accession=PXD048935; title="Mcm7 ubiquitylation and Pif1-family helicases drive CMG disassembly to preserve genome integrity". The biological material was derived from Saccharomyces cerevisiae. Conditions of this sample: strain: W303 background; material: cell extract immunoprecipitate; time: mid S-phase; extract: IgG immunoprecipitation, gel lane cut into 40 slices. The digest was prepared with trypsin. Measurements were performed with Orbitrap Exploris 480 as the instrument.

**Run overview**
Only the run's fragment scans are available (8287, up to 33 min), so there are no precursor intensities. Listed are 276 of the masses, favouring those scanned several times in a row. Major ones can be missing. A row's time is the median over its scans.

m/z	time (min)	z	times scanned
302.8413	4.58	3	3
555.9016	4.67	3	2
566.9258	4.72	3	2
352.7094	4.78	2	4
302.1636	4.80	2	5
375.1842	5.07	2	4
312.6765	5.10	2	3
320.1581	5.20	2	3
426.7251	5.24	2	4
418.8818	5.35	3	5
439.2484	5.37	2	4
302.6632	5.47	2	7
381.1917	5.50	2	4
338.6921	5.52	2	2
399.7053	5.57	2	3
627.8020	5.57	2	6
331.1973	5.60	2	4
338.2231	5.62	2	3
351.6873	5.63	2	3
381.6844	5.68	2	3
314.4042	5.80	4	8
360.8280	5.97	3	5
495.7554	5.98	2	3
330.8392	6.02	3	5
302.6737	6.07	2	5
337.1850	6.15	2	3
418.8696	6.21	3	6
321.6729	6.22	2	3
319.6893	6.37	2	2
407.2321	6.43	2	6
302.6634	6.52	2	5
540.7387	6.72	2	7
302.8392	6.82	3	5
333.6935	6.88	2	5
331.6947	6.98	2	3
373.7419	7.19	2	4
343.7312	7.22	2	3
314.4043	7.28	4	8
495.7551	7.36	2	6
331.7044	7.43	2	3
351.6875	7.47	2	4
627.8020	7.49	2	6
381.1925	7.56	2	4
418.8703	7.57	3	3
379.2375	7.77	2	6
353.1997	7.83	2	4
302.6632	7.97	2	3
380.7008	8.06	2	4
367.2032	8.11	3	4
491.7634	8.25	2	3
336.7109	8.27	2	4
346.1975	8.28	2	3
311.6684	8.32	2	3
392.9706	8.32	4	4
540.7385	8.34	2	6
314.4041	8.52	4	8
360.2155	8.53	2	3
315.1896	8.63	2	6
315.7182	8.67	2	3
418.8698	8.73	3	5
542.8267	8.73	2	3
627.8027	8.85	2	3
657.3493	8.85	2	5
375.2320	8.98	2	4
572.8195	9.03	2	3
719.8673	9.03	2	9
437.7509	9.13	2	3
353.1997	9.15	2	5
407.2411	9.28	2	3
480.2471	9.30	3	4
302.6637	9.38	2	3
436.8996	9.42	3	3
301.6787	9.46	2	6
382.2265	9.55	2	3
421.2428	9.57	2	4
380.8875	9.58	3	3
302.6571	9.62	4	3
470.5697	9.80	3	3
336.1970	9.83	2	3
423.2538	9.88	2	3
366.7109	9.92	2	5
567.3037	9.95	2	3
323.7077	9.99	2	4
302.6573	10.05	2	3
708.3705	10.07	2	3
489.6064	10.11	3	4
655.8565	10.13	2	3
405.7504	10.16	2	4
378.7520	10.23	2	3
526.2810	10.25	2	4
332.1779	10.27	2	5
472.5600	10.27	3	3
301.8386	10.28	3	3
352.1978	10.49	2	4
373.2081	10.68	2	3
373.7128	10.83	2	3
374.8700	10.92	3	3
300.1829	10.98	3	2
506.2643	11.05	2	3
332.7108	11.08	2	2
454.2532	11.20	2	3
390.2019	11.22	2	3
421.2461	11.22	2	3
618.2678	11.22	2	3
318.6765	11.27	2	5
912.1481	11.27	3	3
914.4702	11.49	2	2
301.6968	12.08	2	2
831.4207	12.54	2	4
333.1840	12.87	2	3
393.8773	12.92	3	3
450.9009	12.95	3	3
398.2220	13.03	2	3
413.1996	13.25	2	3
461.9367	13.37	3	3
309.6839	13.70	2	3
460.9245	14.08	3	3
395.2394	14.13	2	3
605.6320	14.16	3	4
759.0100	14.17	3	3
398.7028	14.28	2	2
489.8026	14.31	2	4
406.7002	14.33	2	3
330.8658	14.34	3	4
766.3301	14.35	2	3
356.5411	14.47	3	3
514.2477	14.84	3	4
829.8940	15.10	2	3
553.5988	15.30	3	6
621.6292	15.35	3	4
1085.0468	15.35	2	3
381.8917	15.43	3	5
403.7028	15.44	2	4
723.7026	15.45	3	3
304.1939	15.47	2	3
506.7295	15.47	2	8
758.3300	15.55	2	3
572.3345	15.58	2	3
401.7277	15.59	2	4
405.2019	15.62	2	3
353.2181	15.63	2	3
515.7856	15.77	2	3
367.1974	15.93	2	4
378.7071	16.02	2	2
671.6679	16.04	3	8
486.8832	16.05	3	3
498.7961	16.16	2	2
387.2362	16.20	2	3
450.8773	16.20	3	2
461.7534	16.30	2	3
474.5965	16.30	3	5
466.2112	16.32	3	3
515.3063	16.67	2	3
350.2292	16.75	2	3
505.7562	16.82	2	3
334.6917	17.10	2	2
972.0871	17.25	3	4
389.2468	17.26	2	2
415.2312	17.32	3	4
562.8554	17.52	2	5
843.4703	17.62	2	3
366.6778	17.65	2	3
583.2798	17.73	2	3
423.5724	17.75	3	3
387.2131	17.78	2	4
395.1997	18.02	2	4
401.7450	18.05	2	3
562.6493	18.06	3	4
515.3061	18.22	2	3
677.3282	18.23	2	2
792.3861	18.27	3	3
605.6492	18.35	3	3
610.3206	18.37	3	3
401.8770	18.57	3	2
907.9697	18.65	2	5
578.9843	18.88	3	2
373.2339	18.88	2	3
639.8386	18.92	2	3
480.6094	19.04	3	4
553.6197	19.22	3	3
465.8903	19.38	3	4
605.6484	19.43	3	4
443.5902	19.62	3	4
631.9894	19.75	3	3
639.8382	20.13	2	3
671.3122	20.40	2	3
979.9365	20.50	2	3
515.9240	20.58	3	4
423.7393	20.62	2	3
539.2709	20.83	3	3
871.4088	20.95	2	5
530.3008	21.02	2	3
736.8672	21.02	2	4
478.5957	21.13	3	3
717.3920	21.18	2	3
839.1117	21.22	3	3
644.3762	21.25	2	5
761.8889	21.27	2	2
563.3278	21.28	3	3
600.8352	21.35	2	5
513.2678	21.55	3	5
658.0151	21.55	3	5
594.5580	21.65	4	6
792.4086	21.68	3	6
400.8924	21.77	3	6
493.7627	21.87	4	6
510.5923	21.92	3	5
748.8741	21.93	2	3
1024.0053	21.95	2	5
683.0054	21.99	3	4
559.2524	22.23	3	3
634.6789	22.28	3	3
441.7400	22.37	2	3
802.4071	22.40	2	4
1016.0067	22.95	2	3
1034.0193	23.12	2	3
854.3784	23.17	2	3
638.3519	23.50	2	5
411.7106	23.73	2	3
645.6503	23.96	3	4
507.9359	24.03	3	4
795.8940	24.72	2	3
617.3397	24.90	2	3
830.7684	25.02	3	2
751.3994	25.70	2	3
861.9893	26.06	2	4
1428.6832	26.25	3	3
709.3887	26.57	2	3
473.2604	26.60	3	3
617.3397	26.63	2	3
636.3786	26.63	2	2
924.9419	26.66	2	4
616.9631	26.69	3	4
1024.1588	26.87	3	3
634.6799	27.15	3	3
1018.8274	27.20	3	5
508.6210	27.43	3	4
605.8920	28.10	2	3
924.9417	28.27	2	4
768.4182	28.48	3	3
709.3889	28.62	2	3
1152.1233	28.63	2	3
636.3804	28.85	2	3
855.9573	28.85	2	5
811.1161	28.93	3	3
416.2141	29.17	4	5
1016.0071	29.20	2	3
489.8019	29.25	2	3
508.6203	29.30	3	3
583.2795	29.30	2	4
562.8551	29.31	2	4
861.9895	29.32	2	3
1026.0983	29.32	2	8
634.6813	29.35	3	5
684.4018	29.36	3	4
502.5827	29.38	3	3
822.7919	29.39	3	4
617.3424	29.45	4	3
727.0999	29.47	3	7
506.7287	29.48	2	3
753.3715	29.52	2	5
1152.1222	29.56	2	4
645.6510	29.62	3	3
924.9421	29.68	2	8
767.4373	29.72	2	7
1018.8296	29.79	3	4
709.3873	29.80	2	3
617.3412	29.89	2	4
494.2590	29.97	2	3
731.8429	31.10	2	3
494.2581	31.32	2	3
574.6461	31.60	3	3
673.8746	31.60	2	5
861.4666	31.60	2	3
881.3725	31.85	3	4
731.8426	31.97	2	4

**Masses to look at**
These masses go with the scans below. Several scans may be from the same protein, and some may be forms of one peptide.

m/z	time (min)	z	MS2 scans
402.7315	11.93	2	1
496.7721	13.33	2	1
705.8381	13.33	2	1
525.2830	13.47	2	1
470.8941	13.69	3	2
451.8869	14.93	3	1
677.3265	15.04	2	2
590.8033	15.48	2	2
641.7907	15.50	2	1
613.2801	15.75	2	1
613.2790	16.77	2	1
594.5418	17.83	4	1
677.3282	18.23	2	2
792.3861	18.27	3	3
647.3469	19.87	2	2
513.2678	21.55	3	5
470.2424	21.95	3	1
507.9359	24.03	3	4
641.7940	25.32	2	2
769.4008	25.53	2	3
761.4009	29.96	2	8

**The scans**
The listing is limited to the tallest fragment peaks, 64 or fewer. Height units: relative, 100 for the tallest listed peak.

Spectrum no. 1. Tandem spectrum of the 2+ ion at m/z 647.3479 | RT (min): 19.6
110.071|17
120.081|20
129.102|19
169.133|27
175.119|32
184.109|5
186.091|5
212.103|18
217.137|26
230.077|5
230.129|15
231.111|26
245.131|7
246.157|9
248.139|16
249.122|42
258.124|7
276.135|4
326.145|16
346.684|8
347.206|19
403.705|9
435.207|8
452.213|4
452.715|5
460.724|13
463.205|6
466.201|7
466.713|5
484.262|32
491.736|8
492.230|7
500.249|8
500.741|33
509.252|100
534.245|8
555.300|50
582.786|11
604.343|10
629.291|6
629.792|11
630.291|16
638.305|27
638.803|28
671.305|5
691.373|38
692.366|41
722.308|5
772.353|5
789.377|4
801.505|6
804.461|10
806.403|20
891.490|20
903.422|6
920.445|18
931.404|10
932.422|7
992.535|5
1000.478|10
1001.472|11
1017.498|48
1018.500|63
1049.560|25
Sequences that fit:
  LMGTSISGSALTR: firm
Ions assigned: y1 (175.119), y6 (604.343), y7 (691.373), y8 (804.461), y9 (891.490), y10 (992.535), y11 (1049.560), b2 (245.131), a2 (217.137)

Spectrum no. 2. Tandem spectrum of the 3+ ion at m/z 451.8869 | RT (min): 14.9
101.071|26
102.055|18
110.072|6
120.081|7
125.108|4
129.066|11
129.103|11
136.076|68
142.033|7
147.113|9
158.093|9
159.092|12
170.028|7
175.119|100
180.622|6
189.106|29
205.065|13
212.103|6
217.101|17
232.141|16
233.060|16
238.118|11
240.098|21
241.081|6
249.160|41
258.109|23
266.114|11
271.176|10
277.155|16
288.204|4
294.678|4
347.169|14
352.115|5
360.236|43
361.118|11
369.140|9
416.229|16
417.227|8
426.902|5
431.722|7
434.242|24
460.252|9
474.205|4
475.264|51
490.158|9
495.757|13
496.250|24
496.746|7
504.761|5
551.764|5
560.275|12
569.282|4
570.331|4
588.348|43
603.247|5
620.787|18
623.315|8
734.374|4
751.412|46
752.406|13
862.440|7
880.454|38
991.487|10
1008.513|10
Sequences that fit:
  LCEQEYLDGRK: firm
Ions assigned: y1 (147.113), y3 (360.236), y3(2+) (180.622), y4 (475.264), y5 (588.348), y5(2+) (294.678), y6 (751.412), y7 (880.454), y8 (1008.513), y8(2+) (504.761), y9(2+) (569.282), y10(2+) (620.787), b2 (217.101), b4 (474.205), b5 (603.247), y1-H2O (129.103), y7-H2O (862.440), y7-H2O(2+) (431.722), y8-NH3 (991.487), y8-H2O(2+) (495.757), y8-NH3(2+) (496.250), y9-H2O(2+) (560.275), a2 (189.106), CE-CO internal (205.065), CE internal (233.060), EQ-H2O internal (240.098), YL-CO internal (249.160), EQ internal (258.109), YL internal (277.155), CEQ internal (361.118), CEQE internal (490.158), imm Q (101.071), imm E (102.055), imm Y (136.076)

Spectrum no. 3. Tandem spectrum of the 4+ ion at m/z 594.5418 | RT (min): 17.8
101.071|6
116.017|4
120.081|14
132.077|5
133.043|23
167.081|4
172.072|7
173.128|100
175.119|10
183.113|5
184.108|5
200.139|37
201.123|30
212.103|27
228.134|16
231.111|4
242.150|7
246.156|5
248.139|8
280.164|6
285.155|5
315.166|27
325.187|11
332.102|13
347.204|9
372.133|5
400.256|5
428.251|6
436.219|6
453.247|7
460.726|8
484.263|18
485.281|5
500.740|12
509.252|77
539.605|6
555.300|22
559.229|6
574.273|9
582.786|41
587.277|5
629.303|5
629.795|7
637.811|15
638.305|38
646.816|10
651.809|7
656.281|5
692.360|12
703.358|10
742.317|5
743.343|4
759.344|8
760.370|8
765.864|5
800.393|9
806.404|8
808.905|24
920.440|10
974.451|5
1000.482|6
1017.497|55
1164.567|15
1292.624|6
Sequences that fit:
  SLNIGNC[Carbamidomethyl]PNIQFPNNHAHTAR: firm
Ions assigned: y1 (175.119), y2 (246.156), y3 (347.204), y4 (484.263), y5 (555.300), y6 (692.360), y7 (806.404), y8 (920.440), y8(2+) (460.726), y9 (1017.497), y9(2+) (509.252), y10 (1164.567), y10(2+) (582.786), y11 (1292.624), y11(2+) (646.816), y12(2+) (703.358), y14(2+) (808.905), y14(3+) (539.605), y17(2+) (974.451), b2 (201.123), b3 (315.166), b4 (428.251), b7 (759.344), y9-NH3(2+) (500.740), y10-NH3(2+) (574.273), y11-H2O(2+) (637.811), y11-NH3(2+) (638.305), y14-NH3(2+) (800.393), b2-H2O (183.113), b7-NH3 (742.317), a2 (173.128), a4 (400.256), GN internal (172.072), PN-CO internal (184.108), LN-CO internal (200.139), PN internal (212.103), LN internal (228.134), IQ internal (242.150), NIG internal (285.155), PNI internal (325.187), GNC[Carbamidomethyl] internal (332.102), NC[Carbamidomethyl]P internal (372.133), PNIQ internal (453.247), imm Q (101.071), imm F (120.081), imm C(cam) (133.043)

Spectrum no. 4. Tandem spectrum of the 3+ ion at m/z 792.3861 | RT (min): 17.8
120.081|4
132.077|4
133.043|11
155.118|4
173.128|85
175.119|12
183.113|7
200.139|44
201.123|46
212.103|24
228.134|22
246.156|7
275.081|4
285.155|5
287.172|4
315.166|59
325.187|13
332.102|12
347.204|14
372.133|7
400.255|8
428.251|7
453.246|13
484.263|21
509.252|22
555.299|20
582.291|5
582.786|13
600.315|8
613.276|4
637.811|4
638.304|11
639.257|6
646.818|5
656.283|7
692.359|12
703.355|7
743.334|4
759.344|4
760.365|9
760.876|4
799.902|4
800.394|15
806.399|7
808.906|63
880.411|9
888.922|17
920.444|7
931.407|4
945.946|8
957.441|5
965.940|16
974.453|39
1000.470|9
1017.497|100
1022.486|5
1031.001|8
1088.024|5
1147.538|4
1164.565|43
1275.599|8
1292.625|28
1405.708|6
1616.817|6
Same neutral mass as scan 3, in a different charge state and at about the same time. Shared peaks include that scan's y9(2+), y10, y10(2+), y11, y11(2+), y12(2+), y14(2+) and y17(2+).
Sequences that fit:
  SLNIGNC[Carbamidomethyl]PNIQFPNNHAHTAR: firm
Ions assigned: y1 (175.119), y2 (246.156), y3 (347.204), y4 (484.263), y5 (555.299), y6 (692.359), y7 (806.399), y8 (920.444), y9 (1017.497), y9(2+) (509.252), y10 (1164.565), y10(2+) (582.786), y11 (1292.625), y11(2+) (646.818), y12 (1405.708), y12(2+) (703.355), y14 (1616.817), y14(2+) (808.906), y15(2+) (888.922), y16(2+) (945.946), y17(2+) (974.453), y18(2+) (1031.001), y19(2+) (1088.024), b2 (201.123), b3 (315.166), b4 (428.251), b7 (759.344), y9-NH3 (1000.470), y10-NH3 (1147.538), y11-NH3 (1275.599), y11-H2O(2+) (637.811), y11-NH3(2+) (638.304), y14-H2O(2+) (799.902), y14-NH3(2+) (800.394), y15-NH3(2+) (880.411), y17-NH3(2+) (965.940), y18-NH3(2+) (1022.486), b2-H2O (183.113), b6-NH3 (582.291), a2 (173.128), a3 (287.172), a4 (400.255), LN-CO internal (200.139), PN internal (212.103), LN internal (228.134), NC[Carbamidomethyl] internal (275.081), NIG internal (285.155), PNI internal (325.187), GNC[Carbamidomethyl] internal (332.102), NC[Carbamidomethyl]P internal (372.133), PNIQ internal (453.246), PNIQF internal (600.315), imm F (120.081), imm C(cam) (133.043)

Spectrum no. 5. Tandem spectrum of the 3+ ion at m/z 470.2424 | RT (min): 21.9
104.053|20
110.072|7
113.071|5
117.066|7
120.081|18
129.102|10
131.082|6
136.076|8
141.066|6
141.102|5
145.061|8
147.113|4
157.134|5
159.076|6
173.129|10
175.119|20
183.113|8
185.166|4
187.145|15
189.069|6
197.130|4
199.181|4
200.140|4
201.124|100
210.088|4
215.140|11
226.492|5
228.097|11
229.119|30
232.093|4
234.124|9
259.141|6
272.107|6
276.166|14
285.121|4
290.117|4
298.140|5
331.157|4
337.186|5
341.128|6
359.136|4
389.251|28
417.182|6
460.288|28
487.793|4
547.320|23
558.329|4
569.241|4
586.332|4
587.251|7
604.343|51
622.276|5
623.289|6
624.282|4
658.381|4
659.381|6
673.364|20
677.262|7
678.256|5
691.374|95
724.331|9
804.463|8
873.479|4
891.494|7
Relative to scan 1, the neutral mass is about 115.02 Da heavier. The peaks in common include that scan's y1, y6, y7, y8 and y9.
Sequences that fit:
  DLMGTSISGSALTR: firm
Ions assigned: y1 (175.119), y2 (276.166), y3 (389.251), y4 (460.288), y5 (547.320), y6 (604.343), y7 (691.374), y8 (804.463), y9 (891.494), b2 (229.119), b4 (417.182), y2-NH3 (259.141), y6-H2O (586.332), y7-H2O (673.364), y7-H2O(2+) (337.186), y9-H2O (873.479), b6-H2O (587.251), a2 (201.124), SG-CO internal (117.066), GT-CO internal (131.082), GT-H2O internal (141.066), SG internal (145.061), GT internal (159.076), LT-CO internal (187.145), MG internal (189.069), LT-H2O internal (197.130), LT internal (215.140), SGS internal (232.093), MGT-H2O internal (272.107), MGT internal (290.117), imm M (104.053)

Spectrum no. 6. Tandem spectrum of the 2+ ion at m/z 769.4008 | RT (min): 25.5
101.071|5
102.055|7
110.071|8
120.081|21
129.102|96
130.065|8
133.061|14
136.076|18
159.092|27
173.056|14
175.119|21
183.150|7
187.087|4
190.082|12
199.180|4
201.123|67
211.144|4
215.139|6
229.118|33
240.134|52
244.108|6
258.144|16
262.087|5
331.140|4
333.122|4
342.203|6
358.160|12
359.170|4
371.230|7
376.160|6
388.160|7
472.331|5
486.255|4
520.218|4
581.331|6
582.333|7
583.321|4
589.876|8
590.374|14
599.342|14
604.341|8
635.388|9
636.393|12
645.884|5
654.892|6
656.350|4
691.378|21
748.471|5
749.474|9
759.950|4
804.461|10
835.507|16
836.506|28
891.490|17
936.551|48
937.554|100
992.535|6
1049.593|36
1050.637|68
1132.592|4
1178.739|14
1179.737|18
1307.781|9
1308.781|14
Compared with scan 5, this peptide measures about 129.08 Da heavier. The peaks in common include that scan's y1, y6, y7, y8 and y9.
Sequences that fit:
  LDLM[Oxidation]GTSISGSALTR: firm
Ions assigned: y1 (175.119), y6 (604.341), y7 (691.378), y8 (804.461), y9 (891.490), y10 (992.535), b2 (229.118), b3 (342.203), y12-CH4SO (1132.592), a2 (201.123)
Likely co-fragmented peptide: DIEKITSLYALIR (2+), giving b3 (358.160), b4 (486.255), b5 (599.342), y5 (635.388), y6 (748.471), y7 (835.507), y8 (936.551)

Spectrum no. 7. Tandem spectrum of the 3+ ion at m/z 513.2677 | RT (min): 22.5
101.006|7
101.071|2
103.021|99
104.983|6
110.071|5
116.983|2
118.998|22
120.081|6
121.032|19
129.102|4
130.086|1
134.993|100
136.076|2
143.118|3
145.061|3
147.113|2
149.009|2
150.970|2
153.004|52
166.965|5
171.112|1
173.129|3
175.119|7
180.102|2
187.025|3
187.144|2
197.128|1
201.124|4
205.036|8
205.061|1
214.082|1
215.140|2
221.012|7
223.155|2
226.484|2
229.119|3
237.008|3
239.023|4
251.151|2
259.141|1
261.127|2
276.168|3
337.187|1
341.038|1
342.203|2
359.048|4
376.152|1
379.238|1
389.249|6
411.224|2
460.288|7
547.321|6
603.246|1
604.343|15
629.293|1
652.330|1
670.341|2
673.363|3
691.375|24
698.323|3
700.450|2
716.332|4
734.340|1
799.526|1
Same neutral mass as scan 6, at another charge, but 3 min earlier. The peaks in common include that scan's b2, b3, y1, y6 and y7.
Sequences that fit:
  LDLM[Oxidation]GTSISGSALTR: firm
Ions assigned: y1 (175.119), y2 (276.168), y3 (389.249), y4 (460.288), y5 (547.321), y6 (604.343), y7 (691.375), b2 (229.119), b3 (342.203), b7 (734.340), y2-NH3 (259.141), y7-H2O (673.363), y7-H2O(2+) (337.187), b6-H2O (629.293), b7-CH4SO (670.341), b7-H2O (716.332), a2 (201.124)

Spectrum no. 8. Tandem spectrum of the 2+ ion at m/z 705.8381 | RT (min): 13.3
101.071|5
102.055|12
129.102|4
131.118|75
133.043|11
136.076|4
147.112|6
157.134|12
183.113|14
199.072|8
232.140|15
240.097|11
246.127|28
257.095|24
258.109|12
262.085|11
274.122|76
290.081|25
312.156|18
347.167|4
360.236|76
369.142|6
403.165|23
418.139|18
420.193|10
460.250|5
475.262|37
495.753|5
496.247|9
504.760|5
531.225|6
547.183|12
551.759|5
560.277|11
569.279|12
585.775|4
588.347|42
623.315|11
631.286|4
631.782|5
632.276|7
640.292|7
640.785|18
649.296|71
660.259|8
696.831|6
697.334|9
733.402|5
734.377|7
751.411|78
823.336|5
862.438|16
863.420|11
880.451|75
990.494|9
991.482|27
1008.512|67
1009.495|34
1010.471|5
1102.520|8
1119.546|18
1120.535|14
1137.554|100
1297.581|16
Against scan 2, this peptide measures about 57.02 Da heavier. The peaks in common include that scan's y3, y4, y5, y6, y7, y8, y8(2+) and y9(2+). Shifted by that mass, divided by the ion's charge: scan 2's b2 to 274.122, b4 to 531.225, y10(2+) to 649.296.
Sequences that fit:
  LC[Carbamidomethyl]EQEYLDGRK: firm
Ions assigned: y1 (147.112), y3 (360.236), y4 (475.262), y5 (588.347), y6 (751.411), y7 (880.451), y8 (1008.512), y8(2+) (504.760), y9 (1137.554), y9(2+) (569.279), y10 (1297.581), y10(2+) (649.296), b2 (274.122), b3 (403.165), b4 (531.225), b6 (823.336), y1-H2O (129.102), y6-H2O (733.402), y6-NH3 (734.377), y7-H2O (862.438), y7-NH3 (863.420), y8-H2O (990.494), y8-NH3 (991.482), y8-H2O(2+) (495.753), y8-NH3(2+) (496.247), y9-H2O (1119.546), y9-NH3 (1120.535), y9-H2O(2+) (560.277), y10-H2O(2+) (640.292), y10-NH3(2+) (640.785), a2 (246.127), parent-H2O(2+) (696.831), EQ-H2O internal (240.097), EQ internal (258.109), C[Carbamidomethyl]E-CO internal (262.085), C[Carbamidomethyl]E internal (290.081), C[Carbamidomethyl]EQ internal (418.139), C[Carbamidomethyl]EQE internal (547.183), imm Q (101.071), imm E (102.055), imm C(cam) (133.043), imm Y (136.076), parent-H2O(2+)+i (697.334)

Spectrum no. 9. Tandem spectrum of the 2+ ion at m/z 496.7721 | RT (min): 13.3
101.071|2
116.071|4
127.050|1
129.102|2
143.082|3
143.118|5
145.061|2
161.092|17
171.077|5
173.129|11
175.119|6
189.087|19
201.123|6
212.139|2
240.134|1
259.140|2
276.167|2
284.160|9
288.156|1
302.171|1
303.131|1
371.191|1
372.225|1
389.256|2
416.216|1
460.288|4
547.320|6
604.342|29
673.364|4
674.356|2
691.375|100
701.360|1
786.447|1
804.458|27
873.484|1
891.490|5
Compared with scan 1, the neutral mass is about 301.15 Da lighter. Recurring here: scan 1's y1, y6, y7, y8 and y9.
Sequences that fit:
  TSISGSALTR: firm
Ions assigned: y1 (175.119), y2 (276.167), y4 (460.288), y5 (547.320), y6 (604.342), y7 (691.375), y8 (804.458), y9 (891.490), b2 (189.087), b3 (302.171), y2-NH3 (259.140), y3-NH3 (372.225), y7-H2O (673.364), y8-H2O (786.447), y9-H2O (873.484), b2-H2O (171.077), b3-H2O (284.160), b4-H2O (371.191), a2 (161.092), SG-H2O internal (127.050), SG internal (145.061), SI-CO internal (173.129), SI internal (201.123), SIS internal (288.156), SGSA internal (303.131)

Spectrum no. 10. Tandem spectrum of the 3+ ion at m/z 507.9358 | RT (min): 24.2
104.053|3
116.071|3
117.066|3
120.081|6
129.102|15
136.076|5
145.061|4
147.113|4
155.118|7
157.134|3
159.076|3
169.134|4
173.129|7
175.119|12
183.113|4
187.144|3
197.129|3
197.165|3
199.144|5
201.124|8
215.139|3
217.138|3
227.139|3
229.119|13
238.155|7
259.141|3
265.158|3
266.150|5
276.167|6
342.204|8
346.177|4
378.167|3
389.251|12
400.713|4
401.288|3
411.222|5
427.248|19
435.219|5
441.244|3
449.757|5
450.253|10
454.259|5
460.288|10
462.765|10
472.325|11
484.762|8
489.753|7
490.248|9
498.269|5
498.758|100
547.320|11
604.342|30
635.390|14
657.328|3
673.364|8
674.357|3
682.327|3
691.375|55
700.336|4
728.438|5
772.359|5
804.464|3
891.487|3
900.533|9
Relative to scan 7, the neutral mass is about 16.00 Da lighter. The peaks in common include that scan's b3, y1, y2, y3, y4, y5, y6 and y7.
Sequences that fit:
  LDLMGTSISGSALTR: firm
Ions assigned: y1 (175.119), y2 (276.167), y3 (389.251), y4 (460.288), y5 (547.320), y6 (604.342), y7 (691.375), y8 (804.464), y9 (891.487), b2 (229.119), b3 (342.204), y2-NH3 (259.141), y5-H2O(2+) (265.158), y7-H2O (673.364), b7-H2O (700.336), a2 (201.124), imm M (104.053)

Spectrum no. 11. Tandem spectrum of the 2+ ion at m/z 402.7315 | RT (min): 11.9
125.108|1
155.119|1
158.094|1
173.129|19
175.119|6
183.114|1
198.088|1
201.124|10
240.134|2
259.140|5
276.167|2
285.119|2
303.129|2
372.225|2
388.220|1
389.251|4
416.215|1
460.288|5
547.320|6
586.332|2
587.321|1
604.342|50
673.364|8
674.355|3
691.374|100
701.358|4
Against scan 9, this peptide measures about 188.08 Da lighter. Shared peaks include scan 9's y1, y2, y4, y5, y6 and y7.
Sequences that fit:
  ISGSALTR: firm
Ions assigned: y1 (175.119), y2 (276.167), y3 (389.251), y4 (460.288), y5 (547.320), y6 (604.342), y7 (691.374), b2 (201.124), b5 (416.215), y1-NH3 (158.094), y2-NH3 (259.140), y3-NH3 (372.225), y6-H2O (586.332), y6-NH3 (587.321), y7-H2O (673.364), b2-H2O (183.114), b3-H2O (240.134), a2 (173.129), a5 (388.220), SGSA internal (303.129)

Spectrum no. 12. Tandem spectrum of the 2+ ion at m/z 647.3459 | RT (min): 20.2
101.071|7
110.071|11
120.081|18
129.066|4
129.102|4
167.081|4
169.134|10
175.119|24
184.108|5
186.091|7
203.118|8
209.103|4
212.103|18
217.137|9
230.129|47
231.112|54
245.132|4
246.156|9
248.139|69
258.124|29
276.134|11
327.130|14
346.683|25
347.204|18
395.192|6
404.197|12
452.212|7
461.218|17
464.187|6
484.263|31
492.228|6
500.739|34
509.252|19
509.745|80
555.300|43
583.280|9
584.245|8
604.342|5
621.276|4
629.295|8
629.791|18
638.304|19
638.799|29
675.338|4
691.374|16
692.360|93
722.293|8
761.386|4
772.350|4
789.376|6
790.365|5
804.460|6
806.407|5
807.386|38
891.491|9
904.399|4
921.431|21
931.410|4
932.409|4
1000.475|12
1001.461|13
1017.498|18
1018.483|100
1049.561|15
The same precursor as scan 1. The peaks in common include scan 1's b2, y1, y6, y7, y8, y9 and y11.
Sequences that fit:
  LMGTSISGSALTR: good
Ions assigned: y1 (175.119), y6 (604.342), y7 (691.374), y8 (804.460), y9 (891.491), y11 (1049.561), b2 (245.132), a2 (217.137)

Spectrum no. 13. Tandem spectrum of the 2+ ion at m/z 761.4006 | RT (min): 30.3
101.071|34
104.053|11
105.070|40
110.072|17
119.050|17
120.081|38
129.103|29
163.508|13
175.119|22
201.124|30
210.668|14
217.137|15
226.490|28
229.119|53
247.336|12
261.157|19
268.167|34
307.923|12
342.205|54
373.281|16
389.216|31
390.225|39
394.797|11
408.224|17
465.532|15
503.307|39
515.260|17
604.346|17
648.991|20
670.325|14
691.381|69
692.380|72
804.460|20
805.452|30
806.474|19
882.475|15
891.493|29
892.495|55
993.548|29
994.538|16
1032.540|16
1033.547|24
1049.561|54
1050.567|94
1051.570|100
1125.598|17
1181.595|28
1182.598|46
Same neutral mass as scan 10, in a different charge state, but 6 min later. Recurring here: that scan's b2, b3, y1, y6, y7, y8 and y9.
Sequences that fit:
  LDLMGTSISGSALTR: firm
Ions assigned: y1 (175.119), y6 (604.346), y7 (691.381), y8 (804.460), y9 (891.493), y11 (1049.561), b2 (229.119), b3 (342.205), y11-NH3 (1032.540), a2 (201.124), imm M (104.053)

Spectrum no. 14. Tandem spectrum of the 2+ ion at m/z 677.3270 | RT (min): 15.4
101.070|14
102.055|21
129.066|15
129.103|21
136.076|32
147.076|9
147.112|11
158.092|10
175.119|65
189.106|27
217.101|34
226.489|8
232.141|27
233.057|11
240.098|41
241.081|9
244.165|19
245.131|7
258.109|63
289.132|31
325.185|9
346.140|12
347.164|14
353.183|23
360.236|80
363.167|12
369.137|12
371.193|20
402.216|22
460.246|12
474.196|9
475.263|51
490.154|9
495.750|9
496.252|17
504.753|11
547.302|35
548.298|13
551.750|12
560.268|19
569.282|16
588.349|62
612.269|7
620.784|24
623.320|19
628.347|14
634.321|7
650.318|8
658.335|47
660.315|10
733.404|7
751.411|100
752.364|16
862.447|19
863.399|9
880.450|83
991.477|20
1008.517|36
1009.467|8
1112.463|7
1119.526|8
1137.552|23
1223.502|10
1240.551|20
The same neutral mass as scan 2, at another charge and at about the same time. The peaks in common include that scan's y4, y5, y6, y7, y8, y8(2+), y9(2+) and y10(2+).
Sequences that fit:
  LCEQEYLDGRK: firm
Ions assigned: y1 (147.112), y3 (360.236), y4 (475.263), y5 (588.349), y6 (751.411), y7 (880.450), y8 (1008.517), y8(2+) (504.753), y9 (1137.552), y9(2+) (569.282), y10 (1240.551), y10(2+) (620.784), b2 (217.101), b3 (346.140), b4 (474.196), y1-H2O (129.103), y6-H2O (733.404), y7-H2O (862.447), y8-NH3 (991.477), y8-H2O(2+) (495.750), y8-NH3(2+) (496.252), y9-H2O (1119.526), y9-H2O(2+) (560.268), y10-NH3(2+) (612.269), a2 (189.106), CE internal (233.057), EQ-H2O internal (240.098), EQ internal (258.109), imm Q (101.070), imm E (102.055), imm Y (136.076)

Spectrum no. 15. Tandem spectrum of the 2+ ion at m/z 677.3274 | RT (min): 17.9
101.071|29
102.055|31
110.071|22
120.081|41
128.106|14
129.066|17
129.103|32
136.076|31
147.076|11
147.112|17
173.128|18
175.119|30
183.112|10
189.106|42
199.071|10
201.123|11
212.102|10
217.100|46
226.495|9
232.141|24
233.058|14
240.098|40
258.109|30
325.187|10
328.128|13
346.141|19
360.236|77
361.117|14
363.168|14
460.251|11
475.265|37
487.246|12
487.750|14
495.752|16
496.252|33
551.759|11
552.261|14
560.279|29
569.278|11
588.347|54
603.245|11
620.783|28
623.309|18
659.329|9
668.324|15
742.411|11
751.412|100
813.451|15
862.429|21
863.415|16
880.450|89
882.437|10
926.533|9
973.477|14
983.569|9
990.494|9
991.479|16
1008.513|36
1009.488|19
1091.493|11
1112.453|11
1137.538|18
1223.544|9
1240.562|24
The same precursor as scan 14, but 2 min later. Recurring here: that scan's y5, y6, y7, y8, y9, y9(2+), y10 and y10(2+).
Sequences that fit:
  LCEQEYLDGRK: firm
Ions assigned: y1 (147.112), y3 (360.236), y4 (475.265), y5 (588.347), y6 (751.412), y7 (880.450), y8 (1008.513), y9 (1137.538), y9(2+) (569.278), y10 (1240.562), y10(2+) (620.783), b2 (217.100), b3 (346.141), b5 (603.245), y1-H2O (129.103), y7-H2O (862.429), y7-NH3 (863.415), y8-H2O (990.494), y8-NH3 (991.479), y8-H2O(2+) (495.752), y8-NH3(2+) (496.252), y9-H2O(2+) (560.279), y10-NH3 (1223.544), b3-H2O (328.128), a2 (189.106), parent-H2O(2+) (668.324), CE internal (233.058), EQ-H2O internal (240.098), EQ internal (258.109), CEQ internal (361.117), imm Q (101.071), imm E (102.055), imm Y (136.076)

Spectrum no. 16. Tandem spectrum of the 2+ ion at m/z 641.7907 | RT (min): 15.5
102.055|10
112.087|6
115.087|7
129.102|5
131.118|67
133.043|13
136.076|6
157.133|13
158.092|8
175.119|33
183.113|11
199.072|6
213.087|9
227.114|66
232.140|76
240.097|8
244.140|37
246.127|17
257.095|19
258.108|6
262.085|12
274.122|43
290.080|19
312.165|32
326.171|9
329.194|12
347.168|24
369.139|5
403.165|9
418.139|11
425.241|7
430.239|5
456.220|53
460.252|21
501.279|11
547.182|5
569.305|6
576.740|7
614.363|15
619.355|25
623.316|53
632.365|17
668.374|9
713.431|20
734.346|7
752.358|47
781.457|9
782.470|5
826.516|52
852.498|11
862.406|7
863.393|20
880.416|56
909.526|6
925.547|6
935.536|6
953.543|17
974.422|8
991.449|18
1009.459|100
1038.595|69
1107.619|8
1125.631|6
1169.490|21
Relative to scan 8, this peptide measures about 128.09 Da lighter. The peaks in common include scan 8's b2 and b3. Moved by the same mass: scan 8's y3 to 232.140 (y2 here), y4 to 347.168 (y3 here), y5 to 460.252 (y4 here), y6 to 623.316 (y5 here), y7 to 752.358 (y6 here).
Sequences that fit:
  LC[Carbamidomethyl]EQEYLDGR: firm
Ions assigned: y1 (175.119), y2 (232.140), y3 (347.168), y4 (460.252), y5 (623.316), y5(2+) (312.165), y6 (752.358), y7 (880.416), y8 (1009.459), y9 (1169.490), b2 (274.122), b3 (403.165), y1-NH3 (158.092), y6-H2O (734.346), y7-H2O (862.406), y7-NH3 (863.393), y8-H2O (991.449), y9-NH3(2+) (576.740), a2 (246.127), EQ-H2O internal (240.097), EQ internal (258.108), C[Carbamidomethyl]E-CO internal (262.085), C[Carbamidomethyl]E internal (290.080), C[Carbamidomethyl]EQ internal (418.139), C[Carbamidomethyl]EQE internal (547.182), imm E (102.055), imm R-NH3 (112.087), imm C(cam) (133.043), imm Y (136.076)
Likely co-fragmented peptide: SRPDIVIATPGR (2+), giving b2 (244.140), y3 (329.194), y4 (430.239), b4 (456.220), y5 (501.279), b5 (569.305), y6 (614.363), b6 (668.374), y7 (713.431), b7 (781.457), y8 (826.516), b8 (852.498), b9 (953.543), y10 (1038.595), b11 (1107.619)

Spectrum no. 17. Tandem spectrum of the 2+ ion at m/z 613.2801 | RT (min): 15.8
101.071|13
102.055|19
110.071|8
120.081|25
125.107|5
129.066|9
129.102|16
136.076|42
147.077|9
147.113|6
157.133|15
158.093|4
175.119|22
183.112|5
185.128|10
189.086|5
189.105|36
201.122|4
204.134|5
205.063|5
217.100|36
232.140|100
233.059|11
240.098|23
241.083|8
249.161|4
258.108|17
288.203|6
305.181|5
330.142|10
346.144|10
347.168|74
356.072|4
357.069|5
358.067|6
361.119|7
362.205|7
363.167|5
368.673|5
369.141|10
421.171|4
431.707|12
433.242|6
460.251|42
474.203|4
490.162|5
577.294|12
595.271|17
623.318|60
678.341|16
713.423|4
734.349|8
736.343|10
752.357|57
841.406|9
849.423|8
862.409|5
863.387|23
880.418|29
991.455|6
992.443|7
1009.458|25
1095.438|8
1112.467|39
Compared with scan 16, this peptide measures about 57.02 Da lighter. The peaks in common include scan 16's y1, y2, y3, y4, y5, y6, y7 and y8. Shifted by that mass: scan 16's b2 to 217.100, b3 to 346.144, y9 to 1112.467.
Sequences that fit:
  LCEQEYLDGR: firm
Ions assigned: y1 (175.119), y2 (232.140), y3 (347.168), y4 (460.251), y5 (623.318), y6 (752.357), y7 (880.418), y8 (1009.458), y9 (1112.467), b2 (217.100), b3 (346.144), b4 (474.203), y1-NH3 (158.093), y3-NH3 (330.142), y6-H2O (734.349), y7-H2O (862.409), y7-NH3 (863.387), y7-H2O(2+) (431.707), y8-H2O (991.455), y9-NH3 (1095.438), a2 (189.105), CE-CO internal (205.063), CE internal (233.059), EQ-H2O internal (240.098), EQ internal (258.108), CEQ internal (361.119), QEY internal (421.171), CEQE internal (490.162), imm Q (101.071), imm E (102.055), imm Y (136.076)

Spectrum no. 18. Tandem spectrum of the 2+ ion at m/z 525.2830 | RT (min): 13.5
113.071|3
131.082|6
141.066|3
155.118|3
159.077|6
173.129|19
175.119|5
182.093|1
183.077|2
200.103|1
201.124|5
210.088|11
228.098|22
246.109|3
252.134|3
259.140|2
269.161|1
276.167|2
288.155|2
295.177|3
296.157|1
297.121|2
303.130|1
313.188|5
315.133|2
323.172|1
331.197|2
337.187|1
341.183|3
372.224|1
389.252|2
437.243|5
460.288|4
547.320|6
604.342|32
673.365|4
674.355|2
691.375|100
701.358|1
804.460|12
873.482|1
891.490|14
Against scan 9, this peptide measures about 57.02 Da heavier. Recurring here: that scan's y1, y2, y4, y5, y6, y7, y8 and y9. Moved by the same mass: that scan's b2 to 246.109 (b3 here).
Sequences that fit:
  GTSISGSALTR: firm
Ions assigned: y1 (175.119), y2 (276.167), y3 (389.252), y4 (460.288), y5 (547.320), y6 (604.342), y7 (691.375), y8 (804.460), y9 (891.490), b2 (159.077), b3 (246.109), y2-NH3 (259.140), y3-NH3 (372.224), y7-H2O (673.365), y7-H2O(2+) (337.187), y9-H2O (873.482), y9-H2O(2+) (437.243), b2-H2O (141.066), b3-H2O (228.098), b4-H2O (341.183), a2 (131.082), SI-CO internal (173.129), SI internal (201.124), SIS internal (288.155), SGSA internal (303.130)

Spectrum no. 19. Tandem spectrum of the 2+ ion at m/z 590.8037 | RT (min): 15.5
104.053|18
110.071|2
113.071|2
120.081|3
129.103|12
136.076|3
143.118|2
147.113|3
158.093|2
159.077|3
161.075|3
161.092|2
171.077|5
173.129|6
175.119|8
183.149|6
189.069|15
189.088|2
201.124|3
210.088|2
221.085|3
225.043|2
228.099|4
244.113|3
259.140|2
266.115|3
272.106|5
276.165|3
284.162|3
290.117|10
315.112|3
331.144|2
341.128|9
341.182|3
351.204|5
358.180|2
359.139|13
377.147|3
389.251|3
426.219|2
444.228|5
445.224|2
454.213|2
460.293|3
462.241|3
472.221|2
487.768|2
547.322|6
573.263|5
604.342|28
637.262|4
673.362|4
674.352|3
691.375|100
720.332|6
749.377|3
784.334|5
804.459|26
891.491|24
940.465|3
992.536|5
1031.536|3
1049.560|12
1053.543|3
Relative to scan 12, this peptide measures about 113.08 Da lighter. Shared peaks include scan 12's y1, y6, y7, y8, y9 and y11.
Sequences that fit:
  MGTSISGSALTR: firm
Ions assigned: y1 (175.119), y2 (276.165), y3 (389.251), y4 (460.293), y5 (547.322), y6 (604.342), y7 (691.375), y8 (804.459), y9 (891.491), y10 (992.536), y11 (1049.560), b2 (189.069), b3 (290.117), b4 (377.147), y1-NH3 (158.093), y2-NH3 (259.140), y7-H2O (673.362), y7-NH3 (674.352), y10-H2O(2+) (487.768), b3-H2O (272.106), b4-H2O (359.139), b5-H2O (472.221), a2 (161.075), GT internal (159.077), TS-CO internal (161.092), TS-H2O internal (171.077), SI-CO internal (173.129), TS internal (189.088), SI internal (201.124), imm M (104.053)

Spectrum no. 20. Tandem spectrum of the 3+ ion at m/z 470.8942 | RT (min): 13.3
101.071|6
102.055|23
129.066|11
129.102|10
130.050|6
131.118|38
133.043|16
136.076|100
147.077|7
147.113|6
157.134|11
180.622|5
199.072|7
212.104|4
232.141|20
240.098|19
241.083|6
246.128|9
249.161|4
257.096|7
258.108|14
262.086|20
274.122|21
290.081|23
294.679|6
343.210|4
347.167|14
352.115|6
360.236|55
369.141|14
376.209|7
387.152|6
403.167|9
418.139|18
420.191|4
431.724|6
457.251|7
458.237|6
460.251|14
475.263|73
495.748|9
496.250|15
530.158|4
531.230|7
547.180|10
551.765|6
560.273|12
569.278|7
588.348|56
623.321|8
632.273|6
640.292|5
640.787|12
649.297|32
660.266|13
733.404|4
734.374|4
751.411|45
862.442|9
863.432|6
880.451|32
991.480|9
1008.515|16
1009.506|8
Same neutral mass as scan 8, in a different charge state and at about the same time. Shared peaks include scan 8's y3, y4, y5, y6, y7, y8, y9(2+) and y10(2+).
Sequences that fit:
  LC[Carbamidomethyl]EQEYLDGRK: firm
Ions assigned: y1 (147.113), y3 (360.236), y3(2+) (180.622), y4 (475.263), y5 (588.348), y5(2+) (294.679), y6 (751.411), y6(2+) (376.209), y7 (880.451), y8 (1008.515), y9(2+) (569.278), y10(2+) (649.297), b2 (274.122), b3 (403.167), b5 (660.266), y1-H2O (129.102), y3-NH3 (343.210), y4-H2O (457.251), y4-NH3 (458.237), y6-H2O (733.404), y7-H2O (862.442), y7-NH3 (863.432), y7-H2O(2+) (431.724), y8-NH3 (991.480), y8-NH3(2+) (496.250), y9-H2O(2+) (560.273), y10-H2O(2+) (640.292), y10-NH3(2+) (640.787), a2 (246.128), a5 (632.273), EQ-H2O internal (240.098), EQ internal (258.108), C[Carbamidomethyl]E-CO internal (262.086), C[Carbamidomethyl]E internal (290.081), EQE-H2O internal (369.141), EQE internal (387.152), C[Carbamidomethyl]EQ internal (418.139), C[Carbamidomethyl]EQE internal (547.180), imm Q (101.071), imm E (102.055), imm C(cam) (133.043), imm Y (136.076)

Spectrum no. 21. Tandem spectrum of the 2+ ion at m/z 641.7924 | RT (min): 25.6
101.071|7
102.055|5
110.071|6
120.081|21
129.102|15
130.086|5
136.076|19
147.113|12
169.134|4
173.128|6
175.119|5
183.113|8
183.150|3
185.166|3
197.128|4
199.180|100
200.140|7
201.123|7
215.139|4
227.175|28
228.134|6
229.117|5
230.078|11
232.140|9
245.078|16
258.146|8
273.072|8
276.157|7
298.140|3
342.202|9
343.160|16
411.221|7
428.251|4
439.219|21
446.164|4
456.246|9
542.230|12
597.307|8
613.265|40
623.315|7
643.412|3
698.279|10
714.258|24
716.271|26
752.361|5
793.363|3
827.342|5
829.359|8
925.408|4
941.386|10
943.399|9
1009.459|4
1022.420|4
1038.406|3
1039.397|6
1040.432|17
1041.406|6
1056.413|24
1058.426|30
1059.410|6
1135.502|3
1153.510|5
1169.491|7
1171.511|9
The same precursor as scan 16, but 10 min later. The peaks in common include that scan's y1, y2, y5, y6, y8 and y9.
Sequences that fit:
  LC[Carbamidomethyl]EQEYLDGR: good
Ions assigned: y1 (175.119), y2 (232.140), y5 (623.315), y6 (752.361), y8 (1009.459), y9 (1169.491), imm Q (101.071), imm E (102.055), imm Y (136.076)

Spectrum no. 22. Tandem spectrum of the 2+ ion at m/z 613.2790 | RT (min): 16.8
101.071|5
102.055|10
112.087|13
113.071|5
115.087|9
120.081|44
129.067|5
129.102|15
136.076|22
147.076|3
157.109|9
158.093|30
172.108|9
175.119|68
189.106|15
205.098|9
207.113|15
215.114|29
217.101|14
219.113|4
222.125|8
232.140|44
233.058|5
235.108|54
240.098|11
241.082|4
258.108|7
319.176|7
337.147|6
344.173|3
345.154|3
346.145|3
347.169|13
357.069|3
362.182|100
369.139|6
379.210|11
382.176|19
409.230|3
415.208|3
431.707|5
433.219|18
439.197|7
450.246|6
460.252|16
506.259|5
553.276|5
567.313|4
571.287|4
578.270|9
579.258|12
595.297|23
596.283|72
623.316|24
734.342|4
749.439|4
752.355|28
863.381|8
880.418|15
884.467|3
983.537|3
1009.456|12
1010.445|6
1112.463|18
Same precursor as scan 17. Shared peaks include that scan's y2, y3, y4, y5, y6, y7, y8 and y9.
Sequences that fit:
  LCEQEYLDGR: firm
Ions assigned: y1 (175.119), y2 (232.140), y3 (347.169), y4 (460.252), y5 (623.316), y6 (752.355), y7 (880.418), y8 (1009.456), y9 (1112.463), b2 (217.101), b3 (346.145), y1-H2O (157.109), y1-NH3 (158.093), y2-NH3 (215.114), y6-H2O (734.342), y7-NH3 (863.381), y7-H2O(2+) (431.707), a2 (189.106), imm Q (101.071), imm E (102.055), imm R-NH3 (112.087), imm Y (136.076)

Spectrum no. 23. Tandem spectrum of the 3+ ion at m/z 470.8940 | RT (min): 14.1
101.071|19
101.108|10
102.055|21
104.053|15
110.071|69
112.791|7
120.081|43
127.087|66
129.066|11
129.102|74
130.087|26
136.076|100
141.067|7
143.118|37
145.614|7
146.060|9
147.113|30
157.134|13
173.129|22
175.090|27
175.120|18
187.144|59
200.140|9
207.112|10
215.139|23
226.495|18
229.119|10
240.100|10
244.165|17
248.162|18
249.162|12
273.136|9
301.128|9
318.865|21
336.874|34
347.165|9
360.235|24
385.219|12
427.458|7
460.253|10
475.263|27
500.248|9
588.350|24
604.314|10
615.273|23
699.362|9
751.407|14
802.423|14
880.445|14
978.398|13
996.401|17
Same precursor as scan 20. Shared peaks include that scan's y1, y3, y4, y5, y6 and y7.
Sequences that fit:
  LC[Carbamidomethyl]EQEYLDGRK: firm
Ions assigned: y1 (147.113), y3 (360.235), y4 (475.263), y5 (588.350), y6 (751.407), y7 (880.445), y1-H2O (129.102), y1-NH3 (130.087), imm Q (101.071), imm K (101.108), imm E (102.055), imm Y (136.076)

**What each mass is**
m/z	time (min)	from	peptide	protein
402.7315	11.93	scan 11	ISGSALTR	DIA2
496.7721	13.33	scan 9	TSISGSALTR	DIA2
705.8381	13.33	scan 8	LC[Carbamidomethyl]EQEYLDGRK	DIA2
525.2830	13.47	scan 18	GTSISGSALTR	DIA2
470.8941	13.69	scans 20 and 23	LC[Carbamidomethyl]EQEYLDGRK	DIA2
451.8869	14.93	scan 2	LCEQEYLDGRK	DIA2
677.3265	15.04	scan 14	LCEQEYLDGRK	DIA2
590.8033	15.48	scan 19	MGTSISGSALTR	DIA2
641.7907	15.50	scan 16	LC[Carbamidomethyl]EQEYLDGR	DIA2
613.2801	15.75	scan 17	LCEQEYLDGR	DIA2
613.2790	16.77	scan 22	LCEQEYLDGR	DIA2
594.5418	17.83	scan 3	SLNIGNC[Carbamidomethyl]PNIQFPNNHAHTAR	DIA2
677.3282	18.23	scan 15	LCEQEYLDGRK	DIA2
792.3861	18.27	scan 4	SLNIGNC[Carbamidomethyl]PNIQFPNNHAHTAR	DIA2
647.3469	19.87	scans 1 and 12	LMGTSISGSALTR	DIA2
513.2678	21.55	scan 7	LDLM[Oxidation]GTSISGSALTR	DIA2
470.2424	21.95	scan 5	DLMGTSISGSALTR	DIA2
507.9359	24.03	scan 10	LDLMGTSISGSALTR	DIA2
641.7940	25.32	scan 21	LC[Carbamidomethyl]EQEYLDGR	DIA2
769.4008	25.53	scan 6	LDLM[Oxidation]GTSISGSALTR	DIA2
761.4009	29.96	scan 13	LDLMGTSISGSALTR	DIA2

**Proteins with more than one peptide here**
- Scans 1, 2, 3, 4, 5, 6, 7, 8, 9, 10, 11, 12, 13, 14, 15, 16, 17, 18, 19, 20, 21, 22 and 23: 10 peptides of Protein DIA2 (DIA2, Q08496). These scans cover residues 556-581 and 584-604 of its 732 residues.